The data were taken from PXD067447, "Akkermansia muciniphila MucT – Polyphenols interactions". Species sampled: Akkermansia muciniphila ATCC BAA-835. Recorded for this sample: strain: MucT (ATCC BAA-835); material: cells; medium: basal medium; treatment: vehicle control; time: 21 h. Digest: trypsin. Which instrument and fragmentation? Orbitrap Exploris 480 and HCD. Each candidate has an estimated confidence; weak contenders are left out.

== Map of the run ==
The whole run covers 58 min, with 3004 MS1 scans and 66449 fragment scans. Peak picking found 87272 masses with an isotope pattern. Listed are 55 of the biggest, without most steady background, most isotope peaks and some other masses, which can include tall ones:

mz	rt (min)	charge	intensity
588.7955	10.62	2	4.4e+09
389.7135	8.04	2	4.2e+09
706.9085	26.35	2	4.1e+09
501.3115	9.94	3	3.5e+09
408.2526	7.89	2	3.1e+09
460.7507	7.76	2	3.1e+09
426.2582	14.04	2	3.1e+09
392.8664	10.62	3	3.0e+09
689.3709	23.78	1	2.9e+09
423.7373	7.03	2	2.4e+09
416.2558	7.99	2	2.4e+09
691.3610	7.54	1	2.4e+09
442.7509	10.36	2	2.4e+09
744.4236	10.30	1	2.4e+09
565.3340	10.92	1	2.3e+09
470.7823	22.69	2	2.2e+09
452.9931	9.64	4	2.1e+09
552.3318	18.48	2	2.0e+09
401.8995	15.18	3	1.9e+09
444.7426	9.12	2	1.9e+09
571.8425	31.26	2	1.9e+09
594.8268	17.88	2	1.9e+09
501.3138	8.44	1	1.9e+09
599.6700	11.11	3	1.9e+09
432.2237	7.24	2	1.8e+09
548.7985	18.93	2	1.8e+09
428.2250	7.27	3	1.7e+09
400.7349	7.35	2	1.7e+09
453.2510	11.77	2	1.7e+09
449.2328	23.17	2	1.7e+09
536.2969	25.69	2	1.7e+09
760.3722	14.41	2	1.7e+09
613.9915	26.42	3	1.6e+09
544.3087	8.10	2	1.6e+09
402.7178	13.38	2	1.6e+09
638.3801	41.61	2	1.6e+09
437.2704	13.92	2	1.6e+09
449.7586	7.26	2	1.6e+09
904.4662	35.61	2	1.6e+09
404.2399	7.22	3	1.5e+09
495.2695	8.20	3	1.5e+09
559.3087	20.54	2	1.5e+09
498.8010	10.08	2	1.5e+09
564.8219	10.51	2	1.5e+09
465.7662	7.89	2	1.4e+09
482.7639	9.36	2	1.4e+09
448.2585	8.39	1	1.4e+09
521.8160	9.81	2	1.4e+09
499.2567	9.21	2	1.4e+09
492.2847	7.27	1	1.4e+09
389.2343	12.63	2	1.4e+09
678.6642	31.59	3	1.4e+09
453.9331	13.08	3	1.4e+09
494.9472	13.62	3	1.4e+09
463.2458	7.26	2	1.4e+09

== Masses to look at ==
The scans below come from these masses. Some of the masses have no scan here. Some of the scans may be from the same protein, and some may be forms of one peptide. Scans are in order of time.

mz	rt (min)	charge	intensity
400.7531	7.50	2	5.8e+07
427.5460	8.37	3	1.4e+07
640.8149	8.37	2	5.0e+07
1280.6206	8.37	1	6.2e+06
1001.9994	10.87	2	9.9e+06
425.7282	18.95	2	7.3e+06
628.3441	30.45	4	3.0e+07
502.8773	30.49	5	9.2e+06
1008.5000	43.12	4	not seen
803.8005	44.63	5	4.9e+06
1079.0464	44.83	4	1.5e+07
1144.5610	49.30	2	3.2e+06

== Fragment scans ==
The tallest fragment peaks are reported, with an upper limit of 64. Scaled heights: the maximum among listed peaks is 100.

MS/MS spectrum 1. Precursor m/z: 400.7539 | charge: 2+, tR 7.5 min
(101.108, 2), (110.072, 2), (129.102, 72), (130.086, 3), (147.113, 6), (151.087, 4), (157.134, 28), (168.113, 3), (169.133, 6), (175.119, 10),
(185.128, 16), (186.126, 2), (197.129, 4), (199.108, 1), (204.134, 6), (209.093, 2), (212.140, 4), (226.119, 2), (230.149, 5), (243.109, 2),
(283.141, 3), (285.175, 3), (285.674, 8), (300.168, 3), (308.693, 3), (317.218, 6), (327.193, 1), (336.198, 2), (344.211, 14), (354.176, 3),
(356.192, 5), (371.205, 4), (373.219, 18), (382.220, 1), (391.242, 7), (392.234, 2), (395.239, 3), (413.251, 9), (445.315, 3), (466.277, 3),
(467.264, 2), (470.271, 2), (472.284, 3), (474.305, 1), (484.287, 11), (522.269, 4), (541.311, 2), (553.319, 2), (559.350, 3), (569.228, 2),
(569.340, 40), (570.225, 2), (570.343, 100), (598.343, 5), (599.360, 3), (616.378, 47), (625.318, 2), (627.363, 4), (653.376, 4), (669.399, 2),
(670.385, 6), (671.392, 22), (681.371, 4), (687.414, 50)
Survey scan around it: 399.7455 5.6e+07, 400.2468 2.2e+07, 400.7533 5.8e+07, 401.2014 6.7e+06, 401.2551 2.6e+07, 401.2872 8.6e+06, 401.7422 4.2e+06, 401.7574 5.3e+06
Candidate peptides: {"LAGNKIGK": "secure"}
Source protein: Glycosyl hydrolase (Amuc_1120, B2UR61)
Peak assignments:
m/z 101.108: immonium K
m/z 129.102: y1-H2O
m/z 130.086: y1-NH3
m/z 147.113: y1
m/z 157.134: a2
m/z 185.128: b2
m/z 204.134: y2
m/z 243.109: internal AGN
m/z 300.168: internal GNK
m/z 308.693: y6++
m/z 317.218: y3
m/z 344.211: y7++
m/z 356.192: b4
m/z 371.205: internal AGNK
m/z 413.251: internal GNKI
m/z 445.315: y4
m/z 466.277: b5-H2O
m/z 467.264: b5-NH3
m/z 484.287: b5
m/z 559.350: y5
m/z 616.378: y6
m/z 670.385: y7-NH3
m/z 687.414: y7

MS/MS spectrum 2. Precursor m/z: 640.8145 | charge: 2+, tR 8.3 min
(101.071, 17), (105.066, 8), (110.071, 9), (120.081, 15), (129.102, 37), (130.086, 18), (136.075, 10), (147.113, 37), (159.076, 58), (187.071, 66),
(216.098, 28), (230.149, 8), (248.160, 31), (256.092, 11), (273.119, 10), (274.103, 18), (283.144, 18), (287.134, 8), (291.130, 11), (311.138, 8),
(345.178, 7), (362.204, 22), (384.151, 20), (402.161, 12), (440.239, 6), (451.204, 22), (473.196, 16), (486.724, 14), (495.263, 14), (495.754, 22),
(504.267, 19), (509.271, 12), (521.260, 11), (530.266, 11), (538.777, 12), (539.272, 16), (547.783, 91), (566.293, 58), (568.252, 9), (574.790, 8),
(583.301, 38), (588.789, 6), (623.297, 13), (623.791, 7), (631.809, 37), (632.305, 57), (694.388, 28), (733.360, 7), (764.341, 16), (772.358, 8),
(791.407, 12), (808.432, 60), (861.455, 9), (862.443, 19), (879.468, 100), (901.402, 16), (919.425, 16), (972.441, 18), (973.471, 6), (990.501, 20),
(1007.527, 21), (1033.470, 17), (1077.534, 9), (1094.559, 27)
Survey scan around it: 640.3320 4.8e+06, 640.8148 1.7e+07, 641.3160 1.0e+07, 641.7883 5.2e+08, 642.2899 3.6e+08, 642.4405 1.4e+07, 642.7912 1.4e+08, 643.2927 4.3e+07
Candidate peptides: {"DASQANKGFNTK": "secure"}
Source protein: Glycosyl hydrolase (Amuc_1120, B2UR61)
Peak assignments:
m/z 101.071: immonium Q
m/z 120.081: immonium F
m/z 129.102: y1-H2O
m/z 130.086: y1-NH3
m/z 147.113: y1
m/z 159.076: a2
m/z 187.071: b2
m/z 216.098: internal SQ
m/z 230.149: y2-H2O
m/z 248.160: y2
m/z 256.092: b3-H2O
m/z 274.103: b3
m/z 287.134: internal ASQ
m/z 345.178: y3-NH3
m/z 362.204: y3
m/z 384.151: b4-H2O
m/z 402.161: b4
m/z 440.239: y8++
m/z 473.196: b5
m/z 495.263: y9-H2O++
m/z 495.754: y9-NH3++
m/z 504.267: y9++
m/z 509.271: y4
m/z 538.777: y10-H2O++
m/z 539.272: y10-NH3++
m/z 547.783: y10++
m/z 566.293: y5
m/z 574.790: y11-NH3++
m/z 583.301: y11++
m/z 631.809: parent-H2O++
m/z 632.305: parent-NH3++
m/z 694.388: y6
m/z 772.358: b8
m/z 791.407: y7-NH3
m/z 808.432: y7
m/z 861.455: y8-H2O
m/z 862.443: y8-NH3
m/z 879.468: y8
m/z 919.425: b9
m/z 990.501: y9-NH3
m/z 1007.527: y9
m/z 1033.470: b10
m/z 1077.534: y10-NH3
m/z 1094.559: y10

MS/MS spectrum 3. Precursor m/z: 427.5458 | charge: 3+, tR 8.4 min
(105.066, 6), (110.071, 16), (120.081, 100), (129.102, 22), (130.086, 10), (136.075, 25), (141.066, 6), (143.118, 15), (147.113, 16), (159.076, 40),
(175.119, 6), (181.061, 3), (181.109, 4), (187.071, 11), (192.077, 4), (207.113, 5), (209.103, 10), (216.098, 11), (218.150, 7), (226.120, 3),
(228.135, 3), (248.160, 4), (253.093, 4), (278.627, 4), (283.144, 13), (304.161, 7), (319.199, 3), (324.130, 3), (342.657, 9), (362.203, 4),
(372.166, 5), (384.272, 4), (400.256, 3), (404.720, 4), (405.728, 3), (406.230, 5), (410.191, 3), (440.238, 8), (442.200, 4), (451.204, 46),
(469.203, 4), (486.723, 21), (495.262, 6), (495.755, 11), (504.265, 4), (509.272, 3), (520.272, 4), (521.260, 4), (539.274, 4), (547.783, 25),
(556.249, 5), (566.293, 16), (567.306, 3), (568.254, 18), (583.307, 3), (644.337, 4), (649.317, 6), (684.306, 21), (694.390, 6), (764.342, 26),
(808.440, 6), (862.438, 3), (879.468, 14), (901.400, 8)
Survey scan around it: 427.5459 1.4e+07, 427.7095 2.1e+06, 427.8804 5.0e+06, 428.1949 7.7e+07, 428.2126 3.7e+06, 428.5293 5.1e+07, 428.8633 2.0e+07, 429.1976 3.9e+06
The same neutral mass as scan 2, in a different charge state and at about the same time. Shared peaks include scan 2's y4, y5, y6, y8, y8++, y9++, y10++ and y11++.
Candidate peptides: {"DASQANKGFNTK": "secure"}
Source protein: Glycosyl hydrolase (Amuc_1120, B2UR61)
Peak assignments:
m/z 120.081: immonium F
m/z 129.102: y1-H2O
m/z 130.086: y1-NH3
m/z 147.113: y1
m/z 159.076: a2
m/z 187.071: b2
m/z 216.098: internal SQ
m/z 248.160: y2
m/z 362.203: y3
m/z 404.720: y7++
m/z 440.238: y8++
m/z 495.262: y9-H2O++
m/z 495.755: y9-NH3++
m/z 504.265: y9++
m/z 509.272: y4
m/z 539.274: y10-NH3++
m/z 547.783: y10++
m/z 566.293: y5
m/z 583.307: y11++
m/z 694.390: y6
m/z 862.438: y8-NH3
m/z 879.468: y8
Probable co-eluting peptide: FYAHDENSTAK (3+), giving y2 218.150, y3 319.199, y4 406.230, y5 520.272, y6 649.317, y7 764.342, y8 901.400

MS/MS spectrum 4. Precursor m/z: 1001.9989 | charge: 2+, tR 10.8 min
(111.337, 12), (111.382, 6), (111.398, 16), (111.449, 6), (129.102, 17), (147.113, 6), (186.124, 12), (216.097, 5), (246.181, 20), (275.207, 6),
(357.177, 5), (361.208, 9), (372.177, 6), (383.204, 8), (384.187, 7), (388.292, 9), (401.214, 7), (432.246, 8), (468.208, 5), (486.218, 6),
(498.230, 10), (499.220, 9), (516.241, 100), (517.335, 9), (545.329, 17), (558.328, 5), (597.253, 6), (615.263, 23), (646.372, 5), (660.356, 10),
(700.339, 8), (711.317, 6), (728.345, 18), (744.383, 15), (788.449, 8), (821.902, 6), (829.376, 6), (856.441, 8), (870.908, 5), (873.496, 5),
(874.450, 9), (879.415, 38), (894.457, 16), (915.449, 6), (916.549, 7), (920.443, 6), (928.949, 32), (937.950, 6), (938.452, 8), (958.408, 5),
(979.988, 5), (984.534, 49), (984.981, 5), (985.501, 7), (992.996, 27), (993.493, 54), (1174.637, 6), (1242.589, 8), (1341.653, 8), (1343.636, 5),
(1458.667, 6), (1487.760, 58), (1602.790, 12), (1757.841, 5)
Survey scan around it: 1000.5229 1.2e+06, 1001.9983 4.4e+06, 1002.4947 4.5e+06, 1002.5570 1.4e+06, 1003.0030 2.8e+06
Candidate peptides: {"TNGKDPSEEEKKDLADVK": "secure"}
Source protein: Glycosyl hydrolase (Amuc_1120, B2UR61)
Peak assignments:
m/z 129.102: y1-H2O
m/z 147.113: y1
m/z 186.124: internal GK
m/z 216.097: b2
m/z 246.181: y2
m/z 361.208: y3
m/z 383.204: b4-H2O
m/z 384.187: b4-NH3
m/z 401.214: b4
m/z 432.246: y4
m/z 498.230: b5-H2O
m/z 499.220: b5-NH3
m/z 516.241: b5
m/z 545.329: y5
m/z 660.356: y6
m/z 744.383: y13++
m/z 788.449: y7
m/z 821.902: b15++
m/z 829.376: b8
m/z 870.908: b16-NH3++
m/z 879.415: b16++
m/z 894.457: y16++
m/z 916.549: y8
m/z 920.443: b17-NH3++
m/z 928.949: b17++
m/z 958.408: b9
m/z 992.996: parent-H2O++
m/z 993.493: parent-NH3++
m/z 1174.637: y10
m/z 1343.636: b12
m/z 1458.667: b13
m/z 1487.760: y13
m/z 1602.790: y14
m/z 1757.841: b16

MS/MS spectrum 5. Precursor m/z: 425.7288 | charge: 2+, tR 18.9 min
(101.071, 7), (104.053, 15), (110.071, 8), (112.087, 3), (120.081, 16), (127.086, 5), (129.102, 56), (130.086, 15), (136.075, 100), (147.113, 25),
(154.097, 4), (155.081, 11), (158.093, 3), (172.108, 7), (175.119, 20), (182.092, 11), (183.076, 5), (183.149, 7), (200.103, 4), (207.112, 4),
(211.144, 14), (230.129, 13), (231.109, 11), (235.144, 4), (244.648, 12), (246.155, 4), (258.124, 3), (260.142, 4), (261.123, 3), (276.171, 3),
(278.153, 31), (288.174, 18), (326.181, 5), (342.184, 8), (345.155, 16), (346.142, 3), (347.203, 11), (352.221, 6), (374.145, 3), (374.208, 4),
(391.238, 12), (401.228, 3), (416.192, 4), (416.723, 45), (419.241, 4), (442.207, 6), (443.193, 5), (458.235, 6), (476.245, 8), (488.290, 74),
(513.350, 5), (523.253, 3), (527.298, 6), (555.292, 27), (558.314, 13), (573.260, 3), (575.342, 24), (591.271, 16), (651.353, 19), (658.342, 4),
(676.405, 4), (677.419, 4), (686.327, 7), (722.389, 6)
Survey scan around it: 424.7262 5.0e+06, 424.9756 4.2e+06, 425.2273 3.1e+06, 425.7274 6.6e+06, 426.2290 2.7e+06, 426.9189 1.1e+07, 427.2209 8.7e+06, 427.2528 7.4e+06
Candidate peptides: {"QAYPLMK": "secure"}
Source protein: Glycosyl hydrolase (Amuc_1120, B2UR61)
Peak assignments:
m/z 101.071: a1
m/z 104.053: immonium M
m/z 129.102: y1-H2O
m/z 130.086: y1-NH3
m/z 136.075: immonium Y
m/z 147.113: y1
m/z 172.108: a2
m/z 182.092: b2-H2O
m/z 183.076: b2-NH3
m/z 183.149: internal PL-CO
m/z 200.103: b2
m/z 211.144: internal PL
m/z 244.648: y4++
m/z 260.142: y2-H2O
m/z 261.123: y2-NH3
m/z 278.153: y2
m/z 326.181: y5++
m/z 342.184: internal PLM
m/z 345.155: b3-H2O
m/z 346.142: b3-NH3
m/z 374.208: y3-NH3
m/z 391.238: y3
m/z 416.723: parent-H2O++
m/z 442.207: b4-H2O
m/z 443.193: b4-NH3
m/z 488.290: y4
m/z 555.292: b5-H2O
m/z 651.353: y5
m/z 686.327: b6-H2O
m/z 722.389: y6

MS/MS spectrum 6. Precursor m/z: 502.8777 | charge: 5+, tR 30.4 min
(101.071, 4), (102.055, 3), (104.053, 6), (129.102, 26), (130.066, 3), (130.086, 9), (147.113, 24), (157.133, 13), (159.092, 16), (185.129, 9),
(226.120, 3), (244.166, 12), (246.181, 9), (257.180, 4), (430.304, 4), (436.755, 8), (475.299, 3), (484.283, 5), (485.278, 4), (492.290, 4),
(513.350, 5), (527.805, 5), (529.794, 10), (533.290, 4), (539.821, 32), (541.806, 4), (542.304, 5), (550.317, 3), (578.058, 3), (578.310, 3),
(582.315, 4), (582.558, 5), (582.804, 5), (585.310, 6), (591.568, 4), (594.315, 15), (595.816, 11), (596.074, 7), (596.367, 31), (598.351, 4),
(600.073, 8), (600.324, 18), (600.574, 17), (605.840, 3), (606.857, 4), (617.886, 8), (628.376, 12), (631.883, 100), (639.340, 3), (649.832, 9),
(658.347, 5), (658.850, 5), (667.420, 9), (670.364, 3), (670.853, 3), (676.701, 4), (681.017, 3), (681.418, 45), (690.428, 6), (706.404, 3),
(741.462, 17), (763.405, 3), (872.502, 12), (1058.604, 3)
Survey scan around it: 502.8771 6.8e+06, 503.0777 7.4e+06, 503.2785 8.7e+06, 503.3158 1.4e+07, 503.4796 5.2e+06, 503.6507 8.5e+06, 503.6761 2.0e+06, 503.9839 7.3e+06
Relative to scan 1, the neutral mass is about 1709.86 Da heavier. Recurring here: that scan's b2, b5 and y1.
Candidate peptides: {"LAGNKIGKEGNLQEWMIDRIPK": "secure"}
Source protein: Glycosyl hydrolase (Amuc_1120, B2UR61)
Peak assignments:
m/z 101.071: immonium Q
m/z 102.055: immonium E
m/z 104.053: immonium M
m/z 129.102: y1-H2O
m/z 130.086: y1-NH3
m/z 147.113: y1
m/z 157.133: a2
m/z 159.092: immonium W
m/z 185.129: b2
m/z 244.166: y2
m/z 257.180: y4++
m/z 436.755: y7++
m/z 484.283: b5
m/z 513.350: y4
m/z 529.794: y8++
m/z 533.290: b11-NH3++
m/z 541.806: b11++
m/z 542.304: b11++ iso1
m/z 585.310: y9-H2O++
m/z 594.315: y9++
m/z 628.376: y5
m/z 649.832: y10-NH3++
m/z 658.347: y10++
m/z 658.850: y10++ iso1
m/z 741.462: y6
m/z 872.502: y7

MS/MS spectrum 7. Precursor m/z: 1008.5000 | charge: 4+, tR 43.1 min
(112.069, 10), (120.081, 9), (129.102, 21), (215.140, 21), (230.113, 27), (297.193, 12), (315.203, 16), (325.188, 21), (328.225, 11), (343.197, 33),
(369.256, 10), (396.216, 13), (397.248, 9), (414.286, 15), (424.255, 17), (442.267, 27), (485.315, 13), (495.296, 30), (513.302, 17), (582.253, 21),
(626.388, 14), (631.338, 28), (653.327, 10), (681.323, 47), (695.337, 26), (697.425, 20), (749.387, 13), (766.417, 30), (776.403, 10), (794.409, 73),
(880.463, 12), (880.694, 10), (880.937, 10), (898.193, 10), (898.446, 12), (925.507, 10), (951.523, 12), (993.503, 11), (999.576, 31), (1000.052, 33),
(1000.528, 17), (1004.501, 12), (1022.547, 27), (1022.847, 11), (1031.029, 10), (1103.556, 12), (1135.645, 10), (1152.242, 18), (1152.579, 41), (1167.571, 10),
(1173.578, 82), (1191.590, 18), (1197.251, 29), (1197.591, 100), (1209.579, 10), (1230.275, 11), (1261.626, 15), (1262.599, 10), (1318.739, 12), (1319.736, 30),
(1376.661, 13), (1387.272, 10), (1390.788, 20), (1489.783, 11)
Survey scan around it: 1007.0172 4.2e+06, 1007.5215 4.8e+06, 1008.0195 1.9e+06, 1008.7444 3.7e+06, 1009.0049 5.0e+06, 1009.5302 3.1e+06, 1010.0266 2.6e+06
Candidate peptides: {"AGTLVAPNGWSPEHGPREDGVM[+15.9949]HDQQLIAELFSNTIK": "outside chance", "AGTLVAPNGWSPEHGPREDGVM[+15.9949]HDQQIIAELFSNTIK": "outside chance"}
Mass alone cannot separate the I and L versions.
Source protein: Glycosyl hydrolase (Amuc_1120, B2UR61), if the peptide is right
Peak assignments for the first candidate:
m/z 120.081: immonium F
m/z 129.102: y1-H2O
m/z 230.113: b3
m/z 315.203: a4
m/z 325.188: b4-H2O
m/z 343.197: b4
m/z 424.255: b5-H2O
m/z 442.267: b5
m/z 485.315: a6
m/z 495.296: b6-H2O
m/z 513.302: b6
m/z 951.523: y8
m/z 993.503: y17-NH3++
m/z 1022.547: y9
m/z 1135.645: y10
m/z 1152.579: y20++
m/z 1173.578: y31+++
m/z 1197.251: y32+++
m/z 1197.591: y32+++ iso1
m/z 1230.275: y33+++
m/z 1262.599: b13-H2O

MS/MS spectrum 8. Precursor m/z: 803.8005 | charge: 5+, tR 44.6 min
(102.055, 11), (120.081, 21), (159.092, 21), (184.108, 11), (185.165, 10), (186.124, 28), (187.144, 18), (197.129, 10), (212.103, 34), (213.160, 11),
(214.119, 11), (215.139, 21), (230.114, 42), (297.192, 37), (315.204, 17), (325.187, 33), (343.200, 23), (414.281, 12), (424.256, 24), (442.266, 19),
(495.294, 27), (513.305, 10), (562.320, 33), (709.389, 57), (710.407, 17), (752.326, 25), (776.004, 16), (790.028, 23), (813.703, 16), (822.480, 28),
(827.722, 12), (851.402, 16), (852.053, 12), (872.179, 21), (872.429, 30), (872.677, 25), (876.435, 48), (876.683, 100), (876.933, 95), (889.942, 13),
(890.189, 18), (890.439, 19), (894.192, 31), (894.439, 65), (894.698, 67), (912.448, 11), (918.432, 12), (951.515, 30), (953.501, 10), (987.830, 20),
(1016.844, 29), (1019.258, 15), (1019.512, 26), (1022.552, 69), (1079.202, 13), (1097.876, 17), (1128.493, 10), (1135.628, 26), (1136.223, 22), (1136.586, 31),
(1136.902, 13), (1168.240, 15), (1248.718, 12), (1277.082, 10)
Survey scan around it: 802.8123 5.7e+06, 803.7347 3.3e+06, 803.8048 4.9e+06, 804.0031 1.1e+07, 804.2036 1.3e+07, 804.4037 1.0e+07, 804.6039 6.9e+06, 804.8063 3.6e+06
Candidate peptides: {"AGTLVAPNGWSPEHGPREDGVMHDQQLIAELFSNTIK": "uncertain", "AGTLVAPNGWSPEHGPREDGVMHDQQIIAELFSNTIK": "uncertain"}
Mass alone cannot separate the I and L versions.
Source protein: Glycosyl hydrolase (Amuc_1120, B2UR61)
Peak assignments for the first candidate:
m/z 102.055: immonium E
m/z 120.081: immonium F
m/z 159.092: immonium W
m/z 212.103: b3-H2O
m/z 230.114: b3
m/z 315.204: a4
m/z 325.187: b4-H2O
m/z 343.200: b4
m/z 424.256: b5-H2O
m/z 442.266: b5
m/z 495.294: b6-H2O
m/z 513.305: b6
m/z 562.320: y5
m/z 709.389: y6
m/z 822.480: y7
m/z 912.448: y24+++
m/z 951.515: y8
m/z 987.830: y26+++
m/z 1016.844: y27+++
m/z 1022.552: y9
m/z 1097.876: y29+++
m/z 1135.628: y10
m/z 1168.240: y31+++
m/z 1248.718: y11

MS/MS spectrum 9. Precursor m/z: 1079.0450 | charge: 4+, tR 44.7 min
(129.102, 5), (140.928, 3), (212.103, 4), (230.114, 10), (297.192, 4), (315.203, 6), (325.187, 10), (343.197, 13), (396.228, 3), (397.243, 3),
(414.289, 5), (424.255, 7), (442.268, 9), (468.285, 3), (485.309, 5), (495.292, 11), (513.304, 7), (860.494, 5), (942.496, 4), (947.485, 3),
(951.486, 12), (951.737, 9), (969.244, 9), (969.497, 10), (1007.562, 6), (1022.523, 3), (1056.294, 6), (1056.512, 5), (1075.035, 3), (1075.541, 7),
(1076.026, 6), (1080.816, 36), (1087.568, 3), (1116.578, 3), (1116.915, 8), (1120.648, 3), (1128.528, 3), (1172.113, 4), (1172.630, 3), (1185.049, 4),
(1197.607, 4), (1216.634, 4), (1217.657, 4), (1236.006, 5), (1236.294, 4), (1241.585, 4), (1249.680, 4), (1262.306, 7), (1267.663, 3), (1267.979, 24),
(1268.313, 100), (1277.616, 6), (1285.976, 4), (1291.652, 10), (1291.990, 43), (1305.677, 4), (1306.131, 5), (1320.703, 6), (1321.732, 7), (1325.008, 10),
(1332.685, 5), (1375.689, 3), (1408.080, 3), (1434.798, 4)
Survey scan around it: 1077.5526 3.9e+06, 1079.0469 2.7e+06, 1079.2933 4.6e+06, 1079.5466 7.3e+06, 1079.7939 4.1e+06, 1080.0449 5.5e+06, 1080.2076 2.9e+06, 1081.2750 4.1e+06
Candidate peptides: {"AGTLVAPNGWSPEHGPREDGVMHDQQLIAELFSNTIKAAR": "outside chance", "AGTLVAPNGWSPEHGPREDGVMHDQQIIAELFSNTIKAAR": "outside chance"}
Mass alone cannot separate the I and L versions.
Source protein: Glycosyl hydrolase (Amuc_1120, B2UR61), if the peptide is right
Peak assignments for the first candidate:
m/z 212.103: b3-H2O
m/z 230.114: b3
m/z 315.203: a4
m/z 325.187: b4-H2O
m/z 343.197: b4
m/z 424.255: b5-H2O
m/z 442.268: b5
m/z 485.309: a6
m/z 495.292: b6-H2O
m/z 513.304: b6
m/z 860.494: y8
m/z 1007.562: y9
m/z 1120.648: y10
m/z 1249.680: y11

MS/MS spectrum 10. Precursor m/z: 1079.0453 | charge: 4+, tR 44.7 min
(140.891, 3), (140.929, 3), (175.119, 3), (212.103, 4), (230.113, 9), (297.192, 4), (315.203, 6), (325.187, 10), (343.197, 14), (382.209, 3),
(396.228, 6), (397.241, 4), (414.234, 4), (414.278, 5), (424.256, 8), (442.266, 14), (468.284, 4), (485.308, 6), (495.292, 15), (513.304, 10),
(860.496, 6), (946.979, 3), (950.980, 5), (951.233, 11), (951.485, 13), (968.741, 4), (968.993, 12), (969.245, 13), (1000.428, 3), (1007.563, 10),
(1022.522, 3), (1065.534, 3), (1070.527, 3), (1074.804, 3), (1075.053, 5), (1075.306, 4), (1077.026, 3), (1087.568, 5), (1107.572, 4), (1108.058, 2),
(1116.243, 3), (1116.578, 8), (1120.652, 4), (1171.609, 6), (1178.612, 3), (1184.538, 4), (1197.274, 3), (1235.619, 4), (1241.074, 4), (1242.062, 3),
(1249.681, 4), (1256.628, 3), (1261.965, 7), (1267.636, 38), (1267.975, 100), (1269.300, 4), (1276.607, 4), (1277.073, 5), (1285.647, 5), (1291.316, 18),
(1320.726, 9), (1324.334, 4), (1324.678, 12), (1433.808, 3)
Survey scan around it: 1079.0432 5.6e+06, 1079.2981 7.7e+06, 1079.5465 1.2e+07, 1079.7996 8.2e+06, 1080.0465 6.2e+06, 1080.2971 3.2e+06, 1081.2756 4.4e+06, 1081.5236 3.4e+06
Candidate peptides: {"AGTLVAPNGWSPEHGPREDGVMHDQQLIAELFSNTIKAAR": "uncertain", "AGTLVAPNGWSPEHGPREDGVMHDQQIIAELFSNTIKAAR": "uncertain"}
Mass alone cannot separate the I and L versions.
Source protein: Glycosyl hydrolase (Amuc_1120, B2UR61)
Peak assignments for the first candidate:
m/z 175.119: y1
m/z 212.103: b3-H2O
m/z 230.113: b3
m/z 315.203: a4
m/z 325.187: b4-H2O
m/z 343.197: b4
m/z 382.209: internal VAPN
m/z 424.256: b5-H2O
m/z 442.266: b5
m/z 485.308: a6
m/z 495.292: b6-H2O
m/z 513.304: b6
m/z 860.496: y8
m/z 1007.563: y9
m/z 1074.804: parent-NH3++++
m/z 1075.053: parent-NH3++++ iso1
m/z 1075.306: parent-NH3++++ iso2
m/z 1116.243: y30+++
m/z 1116.578: y30+++ iso1
m/z 1120.652: y10
m/z 1171.609: y21++
m/z 1197.274: y32+++
m/z 1249.681: y11
m/z 1267.636: y34+++
m/z 1267.975: y34+++ iso1
m/z 1291.316: y35+++
m/z 1320.726: y12
m/z 1324.334: y36+++
m/z 1324.678: y36+++ iso1
m/z 1433.808: y13

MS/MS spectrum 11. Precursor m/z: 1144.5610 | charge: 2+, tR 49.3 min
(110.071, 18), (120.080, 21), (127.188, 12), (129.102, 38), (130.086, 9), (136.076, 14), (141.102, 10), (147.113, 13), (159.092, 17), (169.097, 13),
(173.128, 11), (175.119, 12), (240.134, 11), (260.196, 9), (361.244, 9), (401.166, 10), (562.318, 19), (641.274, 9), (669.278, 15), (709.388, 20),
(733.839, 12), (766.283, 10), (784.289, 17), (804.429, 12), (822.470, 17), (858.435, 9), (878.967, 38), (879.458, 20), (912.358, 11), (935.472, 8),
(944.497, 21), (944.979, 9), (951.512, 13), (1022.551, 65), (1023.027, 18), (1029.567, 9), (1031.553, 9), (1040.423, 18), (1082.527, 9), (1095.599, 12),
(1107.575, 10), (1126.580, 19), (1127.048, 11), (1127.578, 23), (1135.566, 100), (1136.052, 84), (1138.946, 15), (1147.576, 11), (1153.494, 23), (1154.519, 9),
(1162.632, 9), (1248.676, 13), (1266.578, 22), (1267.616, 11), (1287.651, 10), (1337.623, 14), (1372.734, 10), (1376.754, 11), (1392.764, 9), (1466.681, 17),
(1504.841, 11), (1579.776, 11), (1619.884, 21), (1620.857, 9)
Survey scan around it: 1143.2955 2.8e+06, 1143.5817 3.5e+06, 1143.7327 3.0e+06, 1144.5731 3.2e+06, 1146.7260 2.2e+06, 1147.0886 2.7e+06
Candidate peptides: {"EDGVMHDQQLIAELFSNTIK": "uncertain", "EDGVMHDQQIIAELFSNTIK": "uncertain"}
Mass alone cannot separate the I and L versions.
Source protein: Glycosyl hydrolase (Amuc_1120, B2UR61)
Peak assignments for the first candidate:
m/z 110.071: immonium H
m/z 120.080: immonium F
m/z 129.102: y1-H2O
m/z 130.086: y1-NH3
m/z 147.113: y1
m/z 260.196: y2
m/z 361.244: y3
m/z 401.166: b4
m/z 562.318: y5
m/z 641.274: a6
m/z 669.278: b6
m/z 709.388: y6
m/z 733.839: b13++
m/z 766.283: b7-H2O
m/z 784.289: b7
m/z 822.470: y7
m/z 878.967: y15++
m/z 912.358: b8
m/z 935.472: y16-H2O++
m/z 944.497: y16++
m/z 951.512: y8
m/z 1022.551: y9
m/z 1040.423: b9
m/z 1135.566: parent-H2O++
m/z 1136.052: parent-NH3++
m/z 1153.494: b10
m/z 1266.578: b11
m/z 1337.623: b12
m/z 1376.754: y12
m/z 1466.681: b13
m/z 1504.841: y13
m/z 1619.884: y14

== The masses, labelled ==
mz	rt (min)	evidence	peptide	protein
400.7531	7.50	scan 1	LAGNKIGK	Glycosyl hydrolase (B2UR61)
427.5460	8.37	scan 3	DASQANKGFNTK	Glycosyl hydrolase (B2UR61)
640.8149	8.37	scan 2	DASQANKGFNTK	Glycosyl hydrolase (B2UR61)
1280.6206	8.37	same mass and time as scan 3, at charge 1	DASQANKGFNTK	Glycosyl hydrolase (B2UR61)
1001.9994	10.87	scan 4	TNGKDPSEEEKKDLADVK	Glycosyl hydrolase (B2UR61)
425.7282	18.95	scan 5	QAYPLMK	Glycosyl hydrolase (B2UR61)
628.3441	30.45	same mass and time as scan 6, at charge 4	LAGNKIGKEGNLQEWMIDRIPK	Glycosyl hydrolase (B2UR61)
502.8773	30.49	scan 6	LAGNKIGKEGNLQEWMIDRIPK	Glycosyl hydrolase (B2UR61)
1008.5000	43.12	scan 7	AGTLVAPNGWSPEHGPREDGVM[+15.9949]HDQQLIAELFSNTIK (only a guess)	Glycosyl hydrolase (B2UR61), if the peptide is right
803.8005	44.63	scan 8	AGTLVAPNGWSPEHGPREDGVMHDQQLIAELFSNTIK (I or L uncertain)	Glycosyl hydrolase (B2UR61)
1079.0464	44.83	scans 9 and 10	AGTLVAPNGWSPEHGPREDGVMHDQQLIAELFSNTIKAAR (I or L uncertain)	Glycosyl hydrolase (B2UR61)
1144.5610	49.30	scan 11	EDGVMHDQQLIAELFSNTIK (I or L uncertain)	Glycosyl hydrolase (B2UR61)

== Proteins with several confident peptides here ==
- Scans 1, 2, 3, 4, 5, 6, 8, 10 and 11: 8 peptides of Glycosyl hydrolase (Amuc_1120, B2UR61). These scans cover residues 420-431, 483-489, 511-568 and 587-608 of its 796 residues. Scans 7 and 9 may belong here too.